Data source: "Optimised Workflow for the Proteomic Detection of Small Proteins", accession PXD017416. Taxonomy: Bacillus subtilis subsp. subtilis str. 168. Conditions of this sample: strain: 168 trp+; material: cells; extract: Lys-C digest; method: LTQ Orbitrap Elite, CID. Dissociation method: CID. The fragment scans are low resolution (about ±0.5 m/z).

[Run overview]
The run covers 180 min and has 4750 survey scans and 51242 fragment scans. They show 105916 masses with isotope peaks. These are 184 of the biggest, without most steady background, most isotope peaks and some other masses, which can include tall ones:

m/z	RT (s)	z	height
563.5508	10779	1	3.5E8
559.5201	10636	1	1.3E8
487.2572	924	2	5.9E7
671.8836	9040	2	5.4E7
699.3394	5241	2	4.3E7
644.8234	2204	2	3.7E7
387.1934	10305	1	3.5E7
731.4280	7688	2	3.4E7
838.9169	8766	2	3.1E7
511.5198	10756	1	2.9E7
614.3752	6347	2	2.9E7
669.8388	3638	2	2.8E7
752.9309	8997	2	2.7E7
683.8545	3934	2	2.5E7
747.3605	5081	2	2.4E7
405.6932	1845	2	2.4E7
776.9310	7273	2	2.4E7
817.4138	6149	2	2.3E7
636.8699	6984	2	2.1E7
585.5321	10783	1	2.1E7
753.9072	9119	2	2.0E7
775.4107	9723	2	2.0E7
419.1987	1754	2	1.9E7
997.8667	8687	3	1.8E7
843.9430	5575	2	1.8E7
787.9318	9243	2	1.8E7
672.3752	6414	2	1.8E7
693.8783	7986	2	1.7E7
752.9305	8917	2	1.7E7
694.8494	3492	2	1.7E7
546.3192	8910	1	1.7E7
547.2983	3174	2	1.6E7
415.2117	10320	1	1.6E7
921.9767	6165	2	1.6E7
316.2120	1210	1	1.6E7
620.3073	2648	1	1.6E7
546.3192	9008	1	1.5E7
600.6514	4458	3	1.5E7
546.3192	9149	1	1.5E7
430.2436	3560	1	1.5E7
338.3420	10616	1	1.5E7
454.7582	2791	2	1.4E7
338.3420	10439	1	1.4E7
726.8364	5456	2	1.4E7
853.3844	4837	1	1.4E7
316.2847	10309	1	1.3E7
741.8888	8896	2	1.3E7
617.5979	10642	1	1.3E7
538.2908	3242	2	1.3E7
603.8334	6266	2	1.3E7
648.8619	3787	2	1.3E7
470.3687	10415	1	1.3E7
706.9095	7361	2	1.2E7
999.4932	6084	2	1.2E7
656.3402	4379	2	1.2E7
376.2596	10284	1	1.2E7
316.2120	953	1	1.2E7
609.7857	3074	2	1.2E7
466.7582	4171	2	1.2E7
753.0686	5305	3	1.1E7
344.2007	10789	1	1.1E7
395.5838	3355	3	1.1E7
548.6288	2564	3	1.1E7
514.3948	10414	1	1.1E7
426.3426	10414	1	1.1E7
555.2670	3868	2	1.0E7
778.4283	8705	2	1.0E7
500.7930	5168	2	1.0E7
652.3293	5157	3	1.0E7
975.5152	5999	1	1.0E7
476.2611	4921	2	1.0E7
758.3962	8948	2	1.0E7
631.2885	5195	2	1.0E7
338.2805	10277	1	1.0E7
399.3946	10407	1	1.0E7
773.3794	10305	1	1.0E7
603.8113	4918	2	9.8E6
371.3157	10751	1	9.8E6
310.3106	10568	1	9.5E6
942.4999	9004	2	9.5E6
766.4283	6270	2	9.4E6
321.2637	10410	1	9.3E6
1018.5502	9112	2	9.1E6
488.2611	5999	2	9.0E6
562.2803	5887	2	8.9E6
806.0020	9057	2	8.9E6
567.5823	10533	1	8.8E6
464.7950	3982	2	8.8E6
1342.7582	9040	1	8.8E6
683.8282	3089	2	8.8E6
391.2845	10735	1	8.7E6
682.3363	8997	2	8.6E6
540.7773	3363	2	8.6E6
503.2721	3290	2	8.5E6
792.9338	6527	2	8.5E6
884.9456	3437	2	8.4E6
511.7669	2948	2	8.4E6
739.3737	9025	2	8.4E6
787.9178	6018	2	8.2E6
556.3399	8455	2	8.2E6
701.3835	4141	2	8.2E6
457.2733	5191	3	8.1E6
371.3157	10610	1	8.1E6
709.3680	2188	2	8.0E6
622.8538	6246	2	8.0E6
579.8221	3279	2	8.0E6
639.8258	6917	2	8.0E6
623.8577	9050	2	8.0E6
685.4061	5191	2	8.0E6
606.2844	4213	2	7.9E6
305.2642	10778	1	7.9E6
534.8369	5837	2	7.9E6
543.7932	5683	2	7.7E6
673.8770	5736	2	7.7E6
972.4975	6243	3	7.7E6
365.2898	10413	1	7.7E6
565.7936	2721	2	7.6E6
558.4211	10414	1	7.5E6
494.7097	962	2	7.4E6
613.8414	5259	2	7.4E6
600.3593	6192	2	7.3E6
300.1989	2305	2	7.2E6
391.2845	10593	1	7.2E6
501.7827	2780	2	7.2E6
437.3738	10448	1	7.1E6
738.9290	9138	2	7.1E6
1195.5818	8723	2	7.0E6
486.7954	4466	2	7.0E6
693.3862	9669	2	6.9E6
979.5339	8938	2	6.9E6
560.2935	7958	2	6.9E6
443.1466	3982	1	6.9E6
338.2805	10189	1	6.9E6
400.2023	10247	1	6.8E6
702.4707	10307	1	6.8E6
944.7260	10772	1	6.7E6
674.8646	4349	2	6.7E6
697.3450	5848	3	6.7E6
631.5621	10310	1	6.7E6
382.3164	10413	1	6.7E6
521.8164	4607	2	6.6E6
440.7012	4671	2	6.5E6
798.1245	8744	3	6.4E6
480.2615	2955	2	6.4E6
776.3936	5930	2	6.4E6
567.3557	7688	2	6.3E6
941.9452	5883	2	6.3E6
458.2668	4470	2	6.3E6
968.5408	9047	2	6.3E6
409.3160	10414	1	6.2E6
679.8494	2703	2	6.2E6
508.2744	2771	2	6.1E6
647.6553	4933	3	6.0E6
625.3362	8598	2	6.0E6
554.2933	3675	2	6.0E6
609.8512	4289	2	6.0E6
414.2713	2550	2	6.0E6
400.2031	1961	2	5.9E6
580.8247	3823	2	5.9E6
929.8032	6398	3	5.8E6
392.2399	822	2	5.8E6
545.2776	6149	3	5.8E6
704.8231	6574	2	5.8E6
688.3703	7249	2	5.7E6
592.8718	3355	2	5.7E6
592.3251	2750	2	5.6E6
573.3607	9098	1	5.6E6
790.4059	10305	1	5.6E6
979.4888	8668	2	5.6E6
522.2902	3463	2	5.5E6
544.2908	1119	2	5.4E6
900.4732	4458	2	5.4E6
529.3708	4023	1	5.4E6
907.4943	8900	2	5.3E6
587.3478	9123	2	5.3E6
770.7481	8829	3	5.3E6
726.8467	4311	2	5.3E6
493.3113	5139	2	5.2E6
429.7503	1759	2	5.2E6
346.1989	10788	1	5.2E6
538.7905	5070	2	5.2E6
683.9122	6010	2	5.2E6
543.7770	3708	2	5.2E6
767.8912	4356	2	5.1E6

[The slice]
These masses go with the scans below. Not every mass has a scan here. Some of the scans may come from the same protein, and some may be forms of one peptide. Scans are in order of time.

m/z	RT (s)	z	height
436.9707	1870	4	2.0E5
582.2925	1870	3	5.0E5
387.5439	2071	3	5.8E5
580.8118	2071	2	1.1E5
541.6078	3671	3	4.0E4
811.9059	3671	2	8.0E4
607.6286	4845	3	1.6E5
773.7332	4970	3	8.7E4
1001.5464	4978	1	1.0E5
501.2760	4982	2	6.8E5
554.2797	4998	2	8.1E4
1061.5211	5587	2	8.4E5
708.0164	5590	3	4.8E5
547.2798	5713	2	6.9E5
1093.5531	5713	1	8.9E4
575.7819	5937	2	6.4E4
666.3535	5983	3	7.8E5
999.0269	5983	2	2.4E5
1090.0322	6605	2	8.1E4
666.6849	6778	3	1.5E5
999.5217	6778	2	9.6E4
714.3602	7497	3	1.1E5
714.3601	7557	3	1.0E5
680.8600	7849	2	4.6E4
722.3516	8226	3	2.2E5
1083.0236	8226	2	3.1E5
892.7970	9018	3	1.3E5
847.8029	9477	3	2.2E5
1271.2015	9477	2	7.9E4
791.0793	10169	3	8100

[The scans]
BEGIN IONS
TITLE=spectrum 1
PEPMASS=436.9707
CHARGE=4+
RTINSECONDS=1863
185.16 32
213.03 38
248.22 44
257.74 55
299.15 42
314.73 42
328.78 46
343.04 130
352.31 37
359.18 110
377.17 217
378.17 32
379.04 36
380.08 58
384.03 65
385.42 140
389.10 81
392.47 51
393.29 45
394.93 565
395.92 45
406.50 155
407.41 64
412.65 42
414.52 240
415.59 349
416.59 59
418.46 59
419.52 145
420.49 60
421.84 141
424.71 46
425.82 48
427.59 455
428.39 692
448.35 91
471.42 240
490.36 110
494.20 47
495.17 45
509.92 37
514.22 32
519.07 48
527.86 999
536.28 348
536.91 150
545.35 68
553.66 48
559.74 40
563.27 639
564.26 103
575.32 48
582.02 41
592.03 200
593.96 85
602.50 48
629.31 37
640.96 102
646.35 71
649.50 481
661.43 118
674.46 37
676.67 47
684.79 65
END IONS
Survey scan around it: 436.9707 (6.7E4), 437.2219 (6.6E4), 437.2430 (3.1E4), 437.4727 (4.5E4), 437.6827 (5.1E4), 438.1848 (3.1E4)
Ranked matches: {"YHLGANRELQDAETK": "secure"}
Protein: 2-oxoglutarate dehydrogenase E1 component (odhA, P23129)
Ion assignments:
248.22	y2
377.17	y3
378.17	y3 13C
448.35	y4
471.42	b4 or b8^2+
527.86	b9^2+
563.27	y5
564.26	y5 13C
592.03	b10^2+
649.50	b11^2+

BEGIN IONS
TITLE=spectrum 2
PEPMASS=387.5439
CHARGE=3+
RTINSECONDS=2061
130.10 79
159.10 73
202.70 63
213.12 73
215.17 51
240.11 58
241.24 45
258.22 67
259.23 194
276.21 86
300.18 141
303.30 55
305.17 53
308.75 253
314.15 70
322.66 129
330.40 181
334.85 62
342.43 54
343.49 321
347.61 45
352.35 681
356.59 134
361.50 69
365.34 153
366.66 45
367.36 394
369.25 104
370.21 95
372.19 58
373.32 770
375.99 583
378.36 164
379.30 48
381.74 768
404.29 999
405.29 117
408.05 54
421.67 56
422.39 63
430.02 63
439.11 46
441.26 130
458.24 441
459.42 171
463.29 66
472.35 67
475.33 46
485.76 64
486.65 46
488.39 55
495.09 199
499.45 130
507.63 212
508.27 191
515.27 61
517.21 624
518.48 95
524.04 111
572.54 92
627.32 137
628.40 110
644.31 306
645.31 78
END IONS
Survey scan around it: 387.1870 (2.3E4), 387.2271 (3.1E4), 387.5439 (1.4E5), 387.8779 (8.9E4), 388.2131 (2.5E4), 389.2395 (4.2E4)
Ranked matches: {"(carb)-EREWLTRK": "probable"}
Protein: 2-oxoglutarate dehydrogenase E1 component (odhA, P23129)
Ion assignments:
159.10	imm W
259.23	y4^2+
303.30	y2
322.66	b4^2+
330.40	y7^3+
352.35	y5^2+
381.74	precursor-H2O^3+
404.29	y3
405.29	y3 13C
441.26	b3-NH3
458.24	b3
459.42	b3 13C
495.09	y7^2+
507.63	b7^2+
517.21	y4
644.31	b4
645.31	b4 13C

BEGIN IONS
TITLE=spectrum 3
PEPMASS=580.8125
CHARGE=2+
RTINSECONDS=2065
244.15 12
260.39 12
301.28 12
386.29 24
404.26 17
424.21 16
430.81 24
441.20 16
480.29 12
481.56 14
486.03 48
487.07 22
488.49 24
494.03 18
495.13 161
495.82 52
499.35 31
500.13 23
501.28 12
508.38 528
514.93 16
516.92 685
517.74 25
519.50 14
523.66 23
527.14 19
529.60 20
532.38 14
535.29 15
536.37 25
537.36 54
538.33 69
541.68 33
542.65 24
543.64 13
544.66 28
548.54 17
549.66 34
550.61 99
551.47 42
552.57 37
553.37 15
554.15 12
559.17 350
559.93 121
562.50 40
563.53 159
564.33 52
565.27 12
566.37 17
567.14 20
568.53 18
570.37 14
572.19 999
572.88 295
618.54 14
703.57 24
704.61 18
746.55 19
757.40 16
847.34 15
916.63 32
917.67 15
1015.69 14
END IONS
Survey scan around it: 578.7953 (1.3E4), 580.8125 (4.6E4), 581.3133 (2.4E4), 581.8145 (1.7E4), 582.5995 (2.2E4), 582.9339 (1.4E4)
Ranked matches: {"(carb)-EREWLTRK": "favoured", "EREWLTRK(carb)": "outside chance"}
Protein: 2-oxoglutarate dehydrogenase E1 component (odhA, P23129), if the peptide is right
Ion assignments, assuming the first:
386.29	y3-H2O
495.13	y7^2+
499.35	y4-H2O
572.19	precursor-H2O^2+
703.57	y5

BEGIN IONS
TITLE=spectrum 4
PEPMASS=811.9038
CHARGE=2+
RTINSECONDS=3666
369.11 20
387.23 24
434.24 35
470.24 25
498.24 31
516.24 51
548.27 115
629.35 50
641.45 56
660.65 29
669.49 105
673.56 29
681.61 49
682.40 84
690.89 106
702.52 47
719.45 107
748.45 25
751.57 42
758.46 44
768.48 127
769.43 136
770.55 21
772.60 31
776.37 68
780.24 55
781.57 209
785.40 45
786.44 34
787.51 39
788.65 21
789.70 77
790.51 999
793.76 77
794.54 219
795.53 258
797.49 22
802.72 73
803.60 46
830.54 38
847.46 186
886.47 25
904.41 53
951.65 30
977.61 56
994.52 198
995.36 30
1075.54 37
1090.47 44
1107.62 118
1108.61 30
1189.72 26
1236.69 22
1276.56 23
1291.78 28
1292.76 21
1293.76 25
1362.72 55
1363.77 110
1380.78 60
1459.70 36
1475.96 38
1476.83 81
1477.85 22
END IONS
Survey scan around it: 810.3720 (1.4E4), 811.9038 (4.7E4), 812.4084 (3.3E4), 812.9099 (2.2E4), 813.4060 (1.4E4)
Ranked matches: {"IESGELFQK(carb)NSAEK": "probable"}
Protein: 2-oxoglutarate dehydrogenase E1 component (odhA, P23129)
Ion assignments:
369.11	b4-H2O
387.23	b4
434.24	y4
498.24	b5-H2O
516.24	b5
548.27	y5
629.35	b6
690.89	y12^2+
719.45	y6
748.45	a7
758.46	b7-H2O
776.37	b7
847.46	y7
886.47	b8-H2O
904.41	b8
994.52	y8
995.36	y8 13C
1075.54	b9
1107.62	y9
1108.61	y9 13C
1189.72	b10
1236.69	y10
1293.76	y11
1362.72	y12-H2O
1363.77	y12-NH3
1380.78	y12
1459.70	b13-NH3
1476.83	b13
1477.85	b13 13C

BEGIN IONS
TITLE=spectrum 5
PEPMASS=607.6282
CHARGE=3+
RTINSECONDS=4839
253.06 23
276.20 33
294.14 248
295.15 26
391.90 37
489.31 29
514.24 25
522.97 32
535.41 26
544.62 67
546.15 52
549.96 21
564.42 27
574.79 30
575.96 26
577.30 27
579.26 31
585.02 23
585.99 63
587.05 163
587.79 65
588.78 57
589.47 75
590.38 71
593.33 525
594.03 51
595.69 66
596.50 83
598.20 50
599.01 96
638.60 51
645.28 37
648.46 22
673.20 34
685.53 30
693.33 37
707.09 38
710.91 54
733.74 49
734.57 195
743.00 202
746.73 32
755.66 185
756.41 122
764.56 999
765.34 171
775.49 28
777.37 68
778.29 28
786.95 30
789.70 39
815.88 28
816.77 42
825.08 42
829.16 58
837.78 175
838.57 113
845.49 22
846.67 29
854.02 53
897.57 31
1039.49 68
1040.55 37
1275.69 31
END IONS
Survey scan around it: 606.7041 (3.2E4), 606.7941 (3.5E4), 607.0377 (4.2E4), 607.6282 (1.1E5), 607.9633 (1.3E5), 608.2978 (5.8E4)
Ranked matches: {"(carb)-RTISFEFDHVHDFK": "favoured"}
Protein: 2-oxoglutarate dehydrogenase E1 component (odhA, P23129), if the peptide is right
Ion assignments:
276.20	y2-H2O
294.14	y2
522.97	y8^2+
546.15	y4
587.05	y9^2+
645.28	y5
648.46	b5
755.66	b12-H2O^2+
764.56	b12^2+
777.37	b6
778.29	b6 13C
837.78	b13^2+
897.57	y7
1039.49	b8
1040.55	b8 13C
1275.69	b10

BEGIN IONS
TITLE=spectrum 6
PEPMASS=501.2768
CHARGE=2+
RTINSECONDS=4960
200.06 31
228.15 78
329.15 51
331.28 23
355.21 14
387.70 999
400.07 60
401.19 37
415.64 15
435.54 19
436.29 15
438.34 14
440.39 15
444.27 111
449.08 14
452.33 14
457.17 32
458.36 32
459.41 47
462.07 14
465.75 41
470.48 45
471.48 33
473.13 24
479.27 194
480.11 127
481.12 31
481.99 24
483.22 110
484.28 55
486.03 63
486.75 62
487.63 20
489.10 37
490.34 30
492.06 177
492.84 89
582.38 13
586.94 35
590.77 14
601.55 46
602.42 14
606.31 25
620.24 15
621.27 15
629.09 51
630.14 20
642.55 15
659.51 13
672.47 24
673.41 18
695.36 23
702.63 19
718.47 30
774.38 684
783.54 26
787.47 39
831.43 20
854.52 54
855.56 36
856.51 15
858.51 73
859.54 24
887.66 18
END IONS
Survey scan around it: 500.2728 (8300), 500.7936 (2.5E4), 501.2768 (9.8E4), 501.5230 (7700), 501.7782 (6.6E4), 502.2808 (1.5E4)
Ranked matches: {"(carb)-AIPASVIC(cam)K": "probable"}
Protein: 2-oxoglutarate dehydrogenase E1 component (odhA, P23129)
Ion assignments:
200.06	a2
228.15	b2
387.70	y7^2+
444.27	y8^2+
483.22	b5
492.06	precursor-H2O^2+
606.31	y5
695.36	b7
774.38	y7

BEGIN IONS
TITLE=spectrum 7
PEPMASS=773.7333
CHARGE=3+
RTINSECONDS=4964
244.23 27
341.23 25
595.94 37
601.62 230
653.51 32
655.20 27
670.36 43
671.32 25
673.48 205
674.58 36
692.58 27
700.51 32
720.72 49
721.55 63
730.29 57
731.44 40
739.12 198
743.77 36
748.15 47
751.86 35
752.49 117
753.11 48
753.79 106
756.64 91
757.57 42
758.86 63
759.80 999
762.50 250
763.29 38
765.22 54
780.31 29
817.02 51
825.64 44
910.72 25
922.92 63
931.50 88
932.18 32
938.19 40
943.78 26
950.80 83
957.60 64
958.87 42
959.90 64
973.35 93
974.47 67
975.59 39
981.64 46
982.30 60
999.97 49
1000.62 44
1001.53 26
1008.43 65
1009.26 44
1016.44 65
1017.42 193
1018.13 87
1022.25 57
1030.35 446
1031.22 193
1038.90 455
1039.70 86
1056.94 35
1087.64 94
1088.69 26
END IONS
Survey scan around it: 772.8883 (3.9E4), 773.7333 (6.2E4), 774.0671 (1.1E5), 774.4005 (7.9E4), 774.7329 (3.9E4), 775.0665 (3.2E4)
Ranked matches: {"(carb)-FIVDRNGEIVGRYSPNTNPK": "favoured"}
Protein: Glutathione peroxidase homolog BsaA (bsaA, P52035), if the peptide is right
Ion assignments:
244.23	y2
341.23	y3-NH3
601.62	y16^3+
670.36	y6
673.48	y12^2+
700.51	b12^2+
825.64	b14^2+
981.64	b17^2+
1030.35	b18-NH3^2+
1038.90	b18^2+
1087.64	b9
1088.69	b9 13C

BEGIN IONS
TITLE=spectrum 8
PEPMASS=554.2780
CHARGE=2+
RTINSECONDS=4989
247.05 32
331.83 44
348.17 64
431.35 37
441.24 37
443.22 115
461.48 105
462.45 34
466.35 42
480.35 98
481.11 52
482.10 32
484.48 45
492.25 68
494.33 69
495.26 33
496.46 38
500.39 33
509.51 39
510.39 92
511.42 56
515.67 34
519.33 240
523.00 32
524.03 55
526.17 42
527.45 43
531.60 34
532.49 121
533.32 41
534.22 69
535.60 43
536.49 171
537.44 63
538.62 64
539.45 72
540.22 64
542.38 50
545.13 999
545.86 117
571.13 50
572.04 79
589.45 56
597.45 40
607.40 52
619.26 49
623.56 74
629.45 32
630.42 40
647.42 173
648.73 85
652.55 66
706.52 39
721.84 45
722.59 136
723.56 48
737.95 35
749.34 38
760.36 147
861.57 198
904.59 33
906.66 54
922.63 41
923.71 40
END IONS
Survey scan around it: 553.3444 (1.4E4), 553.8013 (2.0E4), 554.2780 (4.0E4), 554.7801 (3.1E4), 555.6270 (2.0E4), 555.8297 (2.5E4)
Ranked matches: {"DMTLQPFAGK": "secure"}
Protein: Glutathione peroxidase homolog BsaA (bsaA, P52035)
Ion assignments:
247.05	b2
348.17	b3
443.22	b4-H2O
519.33	y5
545.13	precursor-H2O^2+
589.45	b5
630.42	y6-NH3
647.42	y6
760.36	y7
861.57	y8
904.59	b8

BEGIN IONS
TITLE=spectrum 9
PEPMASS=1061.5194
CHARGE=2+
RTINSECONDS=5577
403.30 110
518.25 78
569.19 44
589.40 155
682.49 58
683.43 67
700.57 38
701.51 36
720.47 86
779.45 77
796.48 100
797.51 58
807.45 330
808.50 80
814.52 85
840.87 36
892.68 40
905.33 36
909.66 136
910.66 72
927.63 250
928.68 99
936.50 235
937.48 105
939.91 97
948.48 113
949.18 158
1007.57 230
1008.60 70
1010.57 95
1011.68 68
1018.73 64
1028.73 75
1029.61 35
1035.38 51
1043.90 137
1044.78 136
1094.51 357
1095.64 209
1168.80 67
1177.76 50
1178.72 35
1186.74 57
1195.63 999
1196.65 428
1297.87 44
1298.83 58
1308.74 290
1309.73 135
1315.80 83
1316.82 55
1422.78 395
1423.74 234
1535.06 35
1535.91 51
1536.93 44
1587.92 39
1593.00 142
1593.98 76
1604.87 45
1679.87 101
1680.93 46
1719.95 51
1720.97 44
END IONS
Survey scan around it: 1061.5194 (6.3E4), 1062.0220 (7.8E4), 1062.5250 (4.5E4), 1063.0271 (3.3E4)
Ranked matches: {"ILSESGLNITSAESMADGAQK": "secure"}
Protein: Succinate--CoA ligase [ADP-forming] subunit beta (sucC, P80886)
Ion assignments:
403.30	y4
518.25	y5
589.40	y6
682.49	b7-H2O
683.43	b7-NH3
700.57	b7
720.47	y7
796.48	b8-H2O
807.45	y8
808.50	y8 13C
814.52	b8
909.66	b9-H2O
927.63	b9
928.68	b9 13C
936.50	y9
937.48	y9 13C
948.48	y19^2+
1007.57	y10
1008.60	y10 13C
1010.57	b10-H2O
1028.73	b10
1029.61	b10 13C
1094.51	y11
1095.64	y11 13C
1168.80	b12-H2O
1177.76	y12-H2O
1178.72	y12-H2O 13C
1186.74	b12
1195.63	y12
1196.65	y12 13C
1297.87	b13-H2O
1298.83	b13-NH3
1308.74	y13
1309.73	y13 13C
1315.80	b13
1316.82	b13 13C
1422.78	y14
1423.74	y14 13C
1535.91	y15
1536.93	y15 13C
1587.92	b16-NH3
1593.00	y16
1593.98	y16 13C
1604.87	b16
1679.87	y17
1680.93	y17 13C
1719.95	b17
1720.97	b17 13C

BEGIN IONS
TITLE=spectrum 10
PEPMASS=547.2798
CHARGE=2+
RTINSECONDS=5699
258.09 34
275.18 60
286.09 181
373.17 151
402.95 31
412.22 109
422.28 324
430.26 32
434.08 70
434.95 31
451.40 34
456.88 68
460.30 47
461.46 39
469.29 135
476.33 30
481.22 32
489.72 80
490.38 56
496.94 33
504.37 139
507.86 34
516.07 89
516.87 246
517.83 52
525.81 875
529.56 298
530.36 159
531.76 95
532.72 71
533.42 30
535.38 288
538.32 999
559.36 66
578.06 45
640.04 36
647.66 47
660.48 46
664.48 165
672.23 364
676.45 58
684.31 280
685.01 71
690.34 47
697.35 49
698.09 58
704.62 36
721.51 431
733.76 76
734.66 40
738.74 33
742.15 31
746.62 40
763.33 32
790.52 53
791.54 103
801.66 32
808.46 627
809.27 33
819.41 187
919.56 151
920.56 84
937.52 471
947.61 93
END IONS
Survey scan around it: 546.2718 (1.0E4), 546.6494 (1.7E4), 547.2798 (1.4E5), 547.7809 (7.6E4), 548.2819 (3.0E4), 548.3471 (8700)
Ranked matches: {"(carb)-IESGELFQK": "probable"}
Protein: 2-oxoglutarate dehydrogenase E1 component (odhA, P23129)
Ion assignments:
275.18	y2
286.09	b2
373.17	b3
412.22	b4-H2O
422.28	y3
430.26	b4
469.29	y8^2+
535.38	y4
538.32	precursor-H2O^2+
559.36	b5
664.48	y5
672.23	b6
721.51	y6
790.52	y7-H2O
808.46	y7
809.27	y7 13C
819.41	b7
919.56	y8-H2O or a8
937.52	y8
947.61	b8

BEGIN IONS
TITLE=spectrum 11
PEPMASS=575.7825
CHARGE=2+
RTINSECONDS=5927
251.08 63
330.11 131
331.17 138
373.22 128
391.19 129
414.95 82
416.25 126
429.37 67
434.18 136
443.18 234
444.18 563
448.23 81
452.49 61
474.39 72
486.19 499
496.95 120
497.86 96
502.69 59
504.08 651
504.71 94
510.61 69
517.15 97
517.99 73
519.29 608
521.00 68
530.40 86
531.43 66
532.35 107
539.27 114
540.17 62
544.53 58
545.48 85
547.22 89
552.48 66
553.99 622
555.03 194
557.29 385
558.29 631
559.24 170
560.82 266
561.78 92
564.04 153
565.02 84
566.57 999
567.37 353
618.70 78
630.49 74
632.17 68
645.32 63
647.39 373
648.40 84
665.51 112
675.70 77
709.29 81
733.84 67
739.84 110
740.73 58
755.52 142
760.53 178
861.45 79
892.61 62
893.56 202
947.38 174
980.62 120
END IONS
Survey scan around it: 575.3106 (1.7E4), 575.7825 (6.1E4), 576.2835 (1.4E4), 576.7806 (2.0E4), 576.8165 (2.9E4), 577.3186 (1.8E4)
Compared with scan 8, the neutral mass is about 43.01 Da heavier. The peaks in common include scan 8's y5, y6, y7 and y8. Shifted by that mass: that scan's b3 to 391.19, b5 to 632.17, b8 to 947.38.
Ranked matches: {"(carb)-DMTLQPFAGK": "favoured"}
Protein: Glutathione peroxidase homolog BsaA (bsaA, P52035), if the peptide is right
Ion assignments:
373.22	b3-H2O
391.19	b3
486.19	b4-H2O
496.95	y9^2+
504.08	b4
519.29	y5
566.57	precursor-H2O^2+
632.17	b5
647.39	y6
648.40	y6 13C
760.53	y7
861.45	y8
947.38	b8

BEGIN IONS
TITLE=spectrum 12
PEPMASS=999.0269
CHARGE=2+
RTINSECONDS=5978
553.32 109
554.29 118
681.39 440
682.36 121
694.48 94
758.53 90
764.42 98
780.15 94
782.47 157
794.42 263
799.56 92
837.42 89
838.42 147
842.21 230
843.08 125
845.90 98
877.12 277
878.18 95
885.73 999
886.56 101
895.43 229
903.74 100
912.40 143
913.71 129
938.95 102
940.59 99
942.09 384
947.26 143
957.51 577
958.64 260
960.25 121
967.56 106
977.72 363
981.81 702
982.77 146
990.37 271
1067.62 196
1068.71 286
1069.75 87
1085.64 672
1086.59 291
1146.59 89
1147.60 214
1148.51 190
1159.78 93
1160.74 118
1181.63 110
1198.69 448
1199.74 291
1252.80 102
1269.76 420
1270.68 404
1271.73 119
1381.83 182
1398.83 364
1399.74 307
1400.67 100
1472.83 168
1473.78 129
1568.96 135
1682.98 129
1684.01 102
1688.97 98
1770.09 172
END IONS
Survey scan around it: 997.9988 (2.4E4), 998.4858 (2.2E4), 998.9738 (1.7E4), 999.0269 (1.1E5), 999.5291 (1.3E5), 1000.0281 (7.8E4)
Ranked matches: {"NISNGLEAIQYLRNTYK": "secure"}
Protein: 2-oxoglutarate dehydrogenase E1 component (odhA, P23129)
Ion assignments:
681.39	y5
682.36	y5 13C
782.47	b8-NH3
794.42	y6
799.56	b8
842.21	y14^2+
885.73	y15^2+
895.43	b9-NH3
912.40	b9
940.59	y7-NH3
942.09	y16^2+
957.51	y7
958.64	y7 13C
1067.62	y8-H2O
1085.64	y8
1086.59	y8 13C
1181.63	y9-NH3
1198.69	y9
1199.74	y9 13C
1269.76	y10
1270.68	y10 13C
1398.83	y11
1399.74	y11 13C
1472.83	b13
1473.78	b13 13C
1568.96	y13
1682.98	y14
1684.01	y14 13C
1770.09	y15

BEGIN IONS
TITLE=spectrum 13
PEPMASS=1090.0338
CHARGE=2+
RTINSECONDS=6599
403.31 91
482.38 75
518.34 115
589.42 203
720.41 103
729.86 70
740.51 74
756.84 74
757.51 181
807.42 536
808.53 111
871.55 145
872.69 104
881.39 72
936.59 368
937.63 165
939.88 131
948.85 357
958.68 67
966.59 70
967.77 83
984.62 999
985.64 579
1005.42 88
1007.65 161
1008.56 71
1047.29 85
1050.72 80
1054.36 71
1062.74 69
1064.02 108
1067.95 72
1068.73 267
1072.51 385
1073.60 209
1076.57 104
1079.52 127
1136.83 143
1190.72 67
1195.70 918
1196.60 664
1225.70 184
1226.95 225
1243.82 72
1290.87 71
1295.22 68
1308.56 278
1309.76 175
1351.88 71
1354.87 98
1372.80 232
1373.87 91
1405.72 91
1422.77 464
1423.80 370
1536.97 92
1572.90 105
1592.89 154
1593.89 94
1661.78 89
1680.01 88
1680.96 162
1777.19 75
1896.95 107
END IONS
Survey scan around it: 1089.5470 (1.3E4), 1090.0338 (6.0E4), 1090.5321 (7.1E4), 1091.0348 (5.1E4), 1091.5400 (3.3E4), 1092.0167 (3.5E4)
Relative to scan 9, this peptide measures about 57.03 Da heavier. Shared peaks include scan 9's y8, y9, y10, y12, y14, y16, y17 and y19^2+. Moved by the same mass: scan 9's b7 to 757.51, b8 to 871.55, b9 to 984.62, b12 to 1243.82, b13 to 1372.80.
Ranked matches: {"(cam)-ILSESGLNITSAESMADGAQK": "favoured"}
Protein: Succinate--CoA ligase [ADP-forming] subunit beta (sucC, P80886), if the peptide is right
Ion assignments:
403.31	y4
482.38	b4-H2O
518.34	y5
589.42	y6
720.41	y7
740.51	b7-NH3
757.51	b7
807.42	y8
808.53	y8 13C
871.55	b8
872.69	b8 13C
936.59	y9
937.63	y9 13C
948.85	y19^2+
966.59	b9-H2O
984.62	b9
985.64	b9 13C
1005.42	y20^2+
1007.65	y10
1008.56	y10 13C
1068.73	b10-NH3
1076.57	y11-H2O
1195.70	y12
1196.60	y12 13C
1225.70	b12-H2O
1243.82	b12
1290.87	y13-H2O
1354.87	b13-H2O
1372.80	b13
1373.87	b13 13C
1405.72	y14-NH3
1422.77	y14
1423.80	y14 13C
1572.90	b15-H2O
1592.89	y16
1593.89	y16 13C
1680.01	y17

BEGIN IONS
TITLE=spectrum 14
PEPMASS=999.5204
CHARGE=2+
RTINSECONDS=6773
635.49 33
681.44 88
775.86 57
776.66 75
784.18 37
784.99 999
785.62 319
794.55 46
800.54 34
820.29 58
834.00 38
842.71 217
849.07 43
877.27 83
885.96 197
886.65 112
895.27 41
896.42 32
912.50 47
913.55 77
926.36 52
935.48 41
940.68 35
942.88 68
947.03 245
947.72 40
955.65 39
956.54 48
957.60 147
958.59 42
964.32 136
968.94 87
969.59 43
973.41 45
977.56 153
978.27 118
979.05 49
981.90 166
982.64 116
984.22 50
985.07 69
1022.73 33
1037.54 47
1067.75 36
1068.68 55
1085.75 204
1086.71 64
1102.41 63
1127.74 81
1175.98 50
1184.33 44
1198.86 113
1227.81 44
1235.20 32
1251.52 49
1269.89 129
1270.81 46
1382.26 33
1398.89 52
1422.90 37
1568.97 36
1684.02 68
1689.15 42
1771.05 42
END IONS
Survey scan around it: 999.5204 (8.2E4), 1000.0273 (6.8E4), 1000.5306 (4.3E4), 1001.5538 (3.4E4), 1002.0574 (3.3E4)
Against scan 12, the neutral mass is about 0.99 Da heavier. Recurring here: that scan's y7, y8, y9, y10, y11, y13, y14^2+ and y15^2+.
Ranked matches: {"NISN(deam)GLEAIQYLRNTYK": "secure"}
Protein: 2-oxoglutarate dehydrogenase E1 component (odhA, P23129)
Ion assignments:
635.49	y10^2+
681.44	y5
784.99	y13^2+
794.55	y6
800.54	b8
842.71	y14^2+
877.27	y15-H2O^2+
885.96	y15^2+
913.55	b9
940.68	y7-NH3
942.88	y16^2+
957.60	y7
958.59	y7 13C
1067.75	y8-H2O
1068.68	y8-NH3
1085.75	y8
1086.71	y8 13C
1198.86	y9
1269.89	y10
1270.81	y10 13C
1398.89	y11
1568.97	y13
1684.02	y14
1689.15	b15
1771.05	y15

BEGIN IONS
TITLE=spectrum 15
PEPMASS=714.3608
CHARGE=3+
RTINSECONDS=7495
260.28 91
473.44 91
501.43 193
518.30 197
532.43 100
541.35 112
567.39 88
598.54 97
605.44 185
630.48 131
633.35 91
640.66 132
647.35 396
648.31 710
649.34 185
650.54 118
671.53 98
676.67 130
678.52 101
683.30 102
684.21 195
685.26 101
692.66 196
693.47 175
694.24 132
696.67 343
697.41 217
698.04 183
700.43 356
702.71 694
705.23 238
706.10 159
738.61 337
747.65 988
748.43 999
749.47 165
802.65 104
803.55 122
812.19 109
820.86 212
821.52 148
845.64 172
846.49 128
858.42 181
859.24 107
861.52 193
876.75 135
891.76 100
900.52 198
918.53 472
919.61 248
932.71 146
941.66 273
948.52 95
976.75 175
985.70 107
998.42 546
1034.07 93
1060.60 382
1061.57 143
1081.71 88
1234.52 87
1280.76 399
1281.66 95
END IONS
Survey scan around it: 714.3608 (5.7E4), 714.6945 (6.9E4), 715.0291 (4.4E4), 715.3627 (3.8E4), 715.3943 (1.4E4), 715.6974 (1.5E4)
Ranked matches: {"(carb)-KSELFPLSDYGLTEEEIK": "favoured"}
Protein: 2-oxoglutarate dehydrogenase E1 component (odhA, P23129), if the peptide is right
Ion assignments:
260.28	y2
473.44	b8^2+
518.30	y4
532.43	y9-H2O^2+
541.35	y9^2+
647.35	y5
648.31	b5
649.34	b5 13C
697.41	b12^2+
747.65	y13^2+
748.43	y6
749.47	y6 13C
803.55	b14-H2O^2+
820.86	y14^2+
858.42	b7
859.24	b7 13C
861.52	y7
900.52	y8-H2O
918.53	y8
919.61	y8 13C
941.66	b16^2+
985.70	y17^2+
998.42	b17^2+
1060.60	b9
1061.57	b9 13C
1081.71	y9
1280.76	b11
1281.66	b11 13C

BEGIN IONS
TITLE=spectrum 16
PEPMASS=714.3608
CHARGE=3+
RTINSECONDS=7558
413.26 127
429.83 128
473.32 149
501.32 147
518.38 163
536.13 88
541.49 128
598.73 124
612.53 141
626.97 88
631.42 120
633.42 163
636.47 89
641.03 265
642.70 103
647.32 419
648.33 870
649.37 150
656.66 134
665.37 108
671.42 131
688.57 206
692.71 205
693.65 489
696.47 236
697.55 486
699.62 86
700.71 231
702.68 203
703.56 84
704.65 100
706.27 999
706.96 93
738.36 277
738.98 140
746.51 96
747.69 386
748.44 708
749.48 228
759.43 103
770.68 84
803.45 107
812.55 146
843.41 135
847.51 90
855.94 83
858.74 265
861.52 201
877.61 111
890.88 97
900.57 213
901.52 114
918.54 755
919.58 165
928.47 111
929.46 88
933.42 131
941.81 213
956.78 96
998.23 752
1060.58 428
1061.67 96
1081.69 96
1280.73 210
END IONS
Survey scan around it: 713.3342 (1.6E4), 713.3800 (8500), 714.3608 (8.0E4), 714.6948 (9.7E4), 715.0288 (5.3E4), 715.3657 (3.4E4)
Ranked matches: {"(carb)-KSELFPLSDYGLTEEEIK": "uncertain", "K(carb)SELFPLSDYGLTEEEIK": "outside chance"}
Protein: 2-oxoglutarate dehydrogenase E1 component (odhA, P23129), if the peptide is right
Ion assignments, assuming the first:
429.83	b7^2+
473.32	b8^2+ or a4
501.32	b4
518.38	y4
541.49	y9^2+
612.53	b10^2+
641.03	b11^2+
642.70	y11^2+
647.32	y5
648.33	b5
649.37	b5 13C
688.57	b12-H2O^2+
697.55	b12^2+
747.69	y13^2+
748.44	y6
749.48	y6 13C
803.45	b14-H2O^2+
861.52	y7
877.61	y15^2+
900.57	y8-H2O
918.54	y8
919.58	y8 13C
941.81	b16^2+ or y16^2+
998.23	b17^2+
1060.58	b9
1061.67	b9 13C
1081.69	y9
1280.73	b11

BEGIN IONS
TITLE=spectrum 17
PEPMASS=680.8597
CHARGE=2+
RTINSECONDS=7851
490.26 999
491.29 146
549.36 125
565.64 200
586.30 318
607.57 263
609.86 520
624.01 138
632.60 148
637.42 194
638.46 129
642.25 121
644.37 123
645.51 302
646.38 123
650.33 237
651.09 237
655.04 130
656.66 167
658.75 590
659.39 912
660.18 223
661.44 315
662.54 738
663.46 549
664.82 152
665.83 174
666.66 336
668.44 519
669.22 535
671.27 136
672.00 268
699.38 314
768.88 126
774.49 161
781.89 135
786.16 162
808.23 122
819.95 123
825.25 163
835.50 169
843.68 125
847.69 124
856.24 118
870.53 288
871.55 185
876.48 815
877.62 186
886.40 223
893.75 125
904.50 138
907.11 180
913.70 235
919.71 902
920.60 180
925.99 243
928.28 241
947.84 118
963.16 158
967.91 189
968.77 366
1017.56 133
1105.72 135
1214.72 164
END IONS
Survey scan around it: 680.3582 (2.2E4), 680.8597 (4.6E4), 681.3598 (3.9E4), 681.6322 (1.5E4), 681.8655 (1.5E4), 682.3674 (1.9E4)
Ranked matches: {"(carb)-VLNDPETFLAAK": "outside chance"}
Protein: Uncharacterized HTH-type transcriptional regulator YqaE (yqaE, P45902), if the peptide is right
Ion assignments:
549.36	y5
609.86	y11^2+
650.33	y6
672.00	precursor-H2O^2+
876.48	y8
877.62	y8 13C
1105.72	y10
1214.72	b11

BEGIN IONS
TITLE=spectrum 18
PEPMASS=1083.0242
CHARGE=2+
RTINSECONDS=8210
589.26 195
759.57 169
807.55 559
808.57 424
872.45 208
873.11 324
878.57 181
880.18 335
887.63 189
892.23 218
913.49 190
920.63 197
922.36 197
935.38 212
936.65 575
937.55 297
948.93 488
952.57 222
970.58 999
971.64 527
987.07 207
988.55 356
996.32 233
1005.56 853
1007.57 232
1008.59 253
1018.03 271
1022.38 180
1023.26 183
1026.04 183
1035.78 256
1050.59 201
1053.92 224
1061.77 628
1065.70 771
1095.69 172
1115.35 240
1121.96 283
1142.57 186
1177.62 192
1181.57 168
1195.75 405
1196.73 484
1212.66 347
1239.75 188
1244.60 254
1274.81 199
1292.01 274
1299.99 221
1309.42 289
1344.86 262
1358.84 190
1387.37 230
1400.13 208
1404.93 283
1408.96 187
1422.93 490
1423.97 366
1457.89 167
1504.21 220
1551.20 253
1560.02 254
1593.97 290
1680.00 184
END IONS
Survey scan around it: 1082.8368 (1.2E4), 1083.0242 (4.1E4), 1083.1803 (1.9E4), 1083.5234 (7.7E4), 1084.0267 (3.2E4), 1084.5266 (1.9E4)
Ranked matches: {"(carb)-ILSESGLNITSAESMADGAQK": "outside chance"}
Protein: Succinate--CoA ligase [ADP-forming] subunit beta (sucC, P80886), if the peptide is right
Ion assignments:
807.55	y8
936.65	y9
937.55	y9 13C
948.93	y19^2+
952.57	b9-H2O
970.58	b9
971.64	b9 13C
1007.57	y10
1177.62	y12-H2O
1195.75	y12
1358.84	b13
1422.93	y14
1423.97	y14 13C
1560.02	b15-NH3
1680.00	y17

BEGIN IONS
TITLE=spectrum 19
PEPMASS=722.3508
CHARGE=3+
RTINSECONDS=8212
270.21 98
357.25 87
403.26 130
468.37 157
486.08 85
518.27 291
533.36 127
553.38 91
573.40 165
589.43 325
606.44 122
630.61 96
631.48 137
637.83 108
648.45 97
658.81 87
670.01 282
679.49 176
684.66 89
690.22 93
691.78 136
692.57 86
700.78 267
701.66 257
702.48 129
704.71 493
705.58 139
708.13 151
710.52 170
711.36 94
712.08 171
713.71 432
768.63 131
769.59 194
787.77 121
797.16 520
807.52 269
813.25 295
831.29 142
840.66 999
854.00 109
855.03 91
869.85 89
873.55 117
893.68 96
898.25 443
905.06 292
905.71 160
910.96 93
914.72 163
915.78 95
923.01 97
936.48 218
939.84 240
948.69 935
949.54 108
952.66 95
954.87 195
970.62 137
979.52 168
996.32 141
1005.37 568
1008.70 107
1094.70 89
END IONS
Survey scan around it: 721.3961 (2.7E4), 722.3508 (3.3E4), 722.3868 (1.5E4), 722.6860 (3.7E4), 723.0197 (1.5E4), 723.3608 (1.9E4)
Against scan 9, the neutral mass is about 43.01 Da heavier. Shared peaks include that scan's y4, y5, y6, y8, y9 and y19^2+. Moved by the same mass: scan 9's b9 to 970.62.
Ranked matches: {"(carb)-ILSESGLNITSAESMADGAQK": "probable"}
Protein: Succinate--CoA ligase [ADP-forming] subunit beta (sucC, P80886)
Ion assignments:
270.21	b2
357.25	b3
403.26	y4
468.37	b4-H2O
518.27	y5
573.40	b5
589.43	y6
606.44	b12-H2O^2+
712.08	y14^2+
768.63	y15^2+
797.16	y16^2+
807.52	y8
840.66	y17^2+
905.06	y18^2+
936.48	y9
948.69	y19^2+
970.62	b9
1005.37	y20^2+

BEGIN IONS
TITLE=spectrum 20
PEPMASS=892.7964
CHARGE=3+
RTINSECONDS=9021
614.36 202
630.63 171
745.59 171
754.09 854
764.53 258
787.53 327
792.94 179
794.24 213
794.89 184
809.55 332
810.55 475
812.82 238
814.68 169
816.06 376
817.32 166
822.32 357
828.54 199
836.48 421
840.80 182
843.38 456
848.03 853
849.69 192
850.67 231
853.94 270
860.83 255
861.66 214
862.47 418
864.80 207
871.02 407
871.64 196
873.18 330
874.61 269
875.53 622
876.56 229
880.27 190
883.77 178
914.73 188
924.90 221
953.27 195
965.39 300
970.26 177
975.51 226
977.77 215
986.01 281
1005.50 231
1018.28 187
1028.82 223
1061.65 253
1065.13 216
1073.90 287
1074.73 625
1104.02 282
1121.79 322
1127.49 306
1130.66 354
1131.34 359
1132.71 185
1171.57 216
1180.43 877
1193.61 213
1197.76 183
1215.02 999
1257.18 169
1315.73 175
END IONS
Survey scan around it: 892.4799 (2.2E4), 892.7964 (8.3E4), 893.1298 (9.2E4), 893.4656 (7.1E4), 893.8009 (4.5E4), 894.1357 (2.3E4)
Ranked matches: not identified

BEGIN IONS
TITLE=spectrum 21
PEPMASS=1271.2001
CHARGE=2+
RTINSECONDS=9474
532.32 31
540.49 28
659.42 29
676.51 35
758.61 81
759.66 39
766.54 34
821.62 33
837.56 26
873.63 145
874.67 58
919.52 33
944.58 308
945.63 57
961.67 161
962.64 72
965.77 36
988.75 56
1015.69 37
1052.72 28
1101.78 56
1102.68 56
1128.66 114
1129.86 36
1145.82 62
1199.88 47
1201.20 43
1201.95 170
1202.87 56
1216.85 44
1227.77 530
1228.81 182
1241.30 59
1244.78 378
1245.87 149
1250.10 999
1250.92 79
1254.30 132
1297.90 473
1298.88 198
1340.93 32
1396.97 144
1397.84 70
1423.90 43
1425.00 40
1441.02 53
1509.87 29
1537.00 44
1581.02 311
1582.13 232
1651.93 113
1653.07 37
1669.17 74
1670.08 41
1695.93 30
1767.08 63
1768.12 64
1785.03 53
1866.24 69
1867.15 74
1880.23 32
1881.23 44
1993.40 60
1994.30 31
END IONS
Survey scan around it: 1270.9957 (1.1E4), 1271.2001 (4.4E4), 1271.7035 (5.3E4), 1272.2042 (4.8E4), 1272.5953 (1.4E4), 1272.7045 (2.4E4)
Ranked matches: {"(carb)-RFSIEGLDALVPVLDDIIAQSVK": "favoured"}
Protein: 2-oxoglutarate dehydrogenase E1 component (odhA, P23129), if the peptide is right
Ion assignments:
532.32	y5
659.42	b5-NH3
676.51	b5
758.61	y7
759.66	y7 13C
873.63	y8
874.67	y8 13C
944.58	b8-NH3
945.63	b8-NH3 13C
961.67	b8
962.64	b8 13C
988.75	y9
1015.69	b9-NH3
1101.78	y10
1128.66	b10-NH3
1145.82	b10
1216.85	a11
1227.77	b11-NH3
1228.81	b11-NH3 13C
1244.78	b11
1245.87	b11 13C
1297.90	y12
1298.88	y12 13C
1396.97	y13
1397.84	y13 13C
1423.90	b13-NH3
1425.00	b13-NH3 13C
1441.02	b13
1537.00	b14-NH3
1581.02	y15
1582.13	y15 13C
1651.93	b15-NH3
1653.07	b15-NH3 13C
1669.17	b15
1670.08	b15 13C
1767.08	b16-NH3
1768.12	b16-NH3 13C
1866.24	y18
1867.15	y18 13C
1880.23	b17-NH3
1881.23	b17-NH3 13C

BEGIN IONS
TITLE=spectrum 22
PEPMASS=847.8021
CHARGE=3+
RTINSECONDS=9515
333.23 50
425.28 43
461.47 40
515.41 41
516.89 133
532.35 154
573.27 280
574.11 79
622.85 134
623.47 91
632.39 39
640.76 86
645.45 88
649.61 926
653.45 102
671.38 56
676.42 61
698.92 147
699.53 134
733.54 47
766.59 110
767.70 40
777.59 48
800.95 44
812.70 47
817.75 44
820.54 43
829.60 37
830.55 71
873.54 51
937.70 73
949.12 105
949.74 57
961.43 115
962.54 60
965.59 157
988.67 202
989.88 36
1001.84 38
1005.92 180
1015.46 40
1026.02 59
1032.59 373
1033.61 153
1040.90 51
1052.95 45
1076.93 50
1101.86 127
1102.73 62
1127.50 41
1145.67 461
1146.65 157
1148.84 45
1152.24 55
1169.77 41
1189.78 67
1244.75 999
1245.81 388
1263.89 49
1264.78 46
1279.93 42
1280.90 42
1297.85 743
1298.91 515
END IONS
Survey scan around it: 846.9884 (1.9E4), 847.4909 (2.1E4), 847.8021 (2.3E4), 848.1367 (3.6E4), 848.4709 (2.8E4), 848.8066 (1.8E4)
Ranked matches: {"(carb)-RFSIEGLDALVPVLDDIIAQSVK": "favoured"}
Protein: 2-oxoglutarate dehydrogenase E1 component (odhA, P23129), if the peptide is right
Ion assignments:
333.23	y3
461.47	y4
515.41	y5-NH3
516.89	b9^2+
532.35	y5
573.27	b10^2+
622.85	b11^2+
645.45	y6
649.61	y12^2+
671.38	b12^2+
676.42	b5
698.92	y13^2+
733.54	b6
777.59	b14^2+
873.54	y8
949.12	b17^2+
961.43	b8
962.54	b8 13C
988.67	y9
1005.92	b18^2+
1032.59	b9
1033.61	b9 13C
1101.86	y10
1102.73	y10 13C
1145.67	b10
1146.65	b10 13C
1148.84	b21^2+
1244.75	b11
1245.81	b11 13C
1297.85	y12
1298.91	y12 13C

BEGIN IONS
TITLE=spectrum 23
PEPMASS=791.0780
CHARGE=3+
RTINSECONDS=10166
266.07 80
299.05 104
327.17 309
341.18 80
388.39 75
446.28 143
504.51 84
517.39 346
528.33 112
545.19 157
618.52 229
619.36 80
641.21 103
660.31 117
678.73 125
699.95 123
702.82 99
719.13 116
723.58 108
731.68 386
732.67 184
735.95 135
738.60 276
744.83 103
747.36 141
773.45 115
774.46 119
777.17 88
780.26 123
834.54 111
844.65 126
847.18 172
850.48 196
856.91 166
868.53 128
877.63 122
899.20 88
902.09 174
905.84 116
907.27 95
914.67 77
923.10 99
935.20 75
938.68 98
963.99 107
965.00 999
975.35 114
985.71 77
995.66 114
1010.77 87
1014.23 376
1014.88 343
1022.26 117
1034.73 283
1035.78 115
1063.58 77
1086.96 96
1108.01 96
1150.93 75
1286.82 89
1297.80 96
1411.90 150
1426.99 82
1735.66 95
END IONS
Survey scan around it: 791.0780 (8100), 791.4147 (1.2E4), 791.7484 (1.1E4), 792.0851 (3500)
Ranked matches: {"(carb)-DGEVTDEILQAALEIITEQLK": "favoured"}
Protein: Uncharacterized HTH-type transcriptional regulator YqaE (yqaE, P45902), if the peptide is right
Ion assignments:
327.17	b3-H2O
388.39	y3
517.39	y4
545.19	b5
618.52	y5
619.36	y5 13C
660.31	b6
699.95	b13^2+
731.68	y6
732.67	y6 13C
844.65	y7
856.91	y15^2+
868.53	b16-H2O^2+
877.63	b16^2+
965.00	y17^2+
1014.23	y18^2+
1086.96	y9

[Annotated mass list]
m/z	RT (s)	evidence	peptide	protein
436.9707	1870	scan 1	YHLGANRELQDAETK	odhA
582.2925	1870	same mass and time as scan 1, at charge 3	YHLGANRELQDAETK	odhA
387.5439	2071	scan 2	(carb)-EREWLTRK	odhA
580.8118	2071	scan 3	(carb)-EREWLTRK (uncertain)	odhA, if the peptide is right
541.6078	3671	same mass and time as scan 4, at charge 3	IESGELFQK(carb)NSAEK	odhA
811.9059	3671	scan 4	IESGELFQK(carb)NSAEK	odhA
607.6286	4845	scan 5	(carb)-RTISFEFDHVHDFK (uncertain)	odhA, if the peptide is right
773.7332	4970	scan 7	(carb)-FIVDRNGEIVGRYSPNTNPK (uncertain)	bsaA, if the peptide is right
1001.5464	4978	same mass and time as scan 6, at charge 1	(carb)-AIPASVIC(cam)K	odhA
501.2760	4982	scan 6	(carb)-AIPASVIC(cam)K	odhA
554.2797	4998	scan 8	DMTLQPFAGK	bsaA
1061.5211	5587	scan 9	ILSESGLNITSAESMADGAQK	sucC
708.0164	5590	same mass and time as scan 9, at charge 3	ILSESGLNITSAESMADGAQK	sucC
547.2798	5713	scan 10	(carb)-IESGELFQK	odhA
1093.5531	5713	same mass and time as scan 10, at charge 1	(carb)-IESGELFQK	odhA
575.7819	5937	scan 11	(carb)-DMTLQPFAGK (uncertain)	bsaA, if the peptide is right
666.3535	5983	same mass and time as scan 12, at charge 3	NISNGLEAIQYLRNTYK	odhA
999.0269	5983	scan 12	NISNGLEAIQYLRNTYK	odhA
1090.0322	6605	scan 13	(cam)-ILSESGLNITSAESMADGAQK (uncertain)	sucC, if the peptide is right
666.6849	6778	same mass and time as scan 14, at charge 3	NISN(deam)GLEAIQYLRNTYK	odhA
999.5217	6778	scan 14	NISN(deam)GLEAIQYLRNTYK	odhA
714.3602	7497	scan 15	(carb)-KSELFPLSDYGLTEEEIK (uncertain)	odhA, if the peptide is right
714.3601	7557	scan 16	(carb)-KSELFPLSDYGLTEEEIK (uncertain)	odhA, if the peptide is right
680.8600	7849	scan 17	(carb)-VLNDPETFLAAK (only a guess)	yqaE, if the peptide is right
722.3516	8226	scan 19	(carb)-ILSESGLNITSAESMADGAQK	sucC
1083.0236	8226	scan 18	(carb)-ILSESGLNITSAESMADGAQK (only a guess)	sucC, if the peptide is right
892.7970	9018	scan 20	unassigned	-
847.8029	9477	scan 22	(carb)-RFSIEGLDALVPVLDDIIAQSVK (uncertain)	odhA, if the peptide is right
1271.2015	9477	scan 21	(carb)-RFSIEGLDALVPVLDDIIAQSVK (uncertain)	odhA, if the peptide is right
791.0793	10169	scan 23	(carb)-DGEVTDEILQAALEIITEQLK (uncertain)	yqaE, if the peptide is right

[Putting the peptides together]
- Scans 1, 2, 4, 6, 10, 12 and 14: 6 peptides of 2-oxoglutarate dehydrogenase E1 component (odhA, P23129). These scans cover residues 122-130, 135-151, 166-187 and 297-311 of its 944 residues. Scans 3, 5, 15, 16, 21 and 22 may belong here too.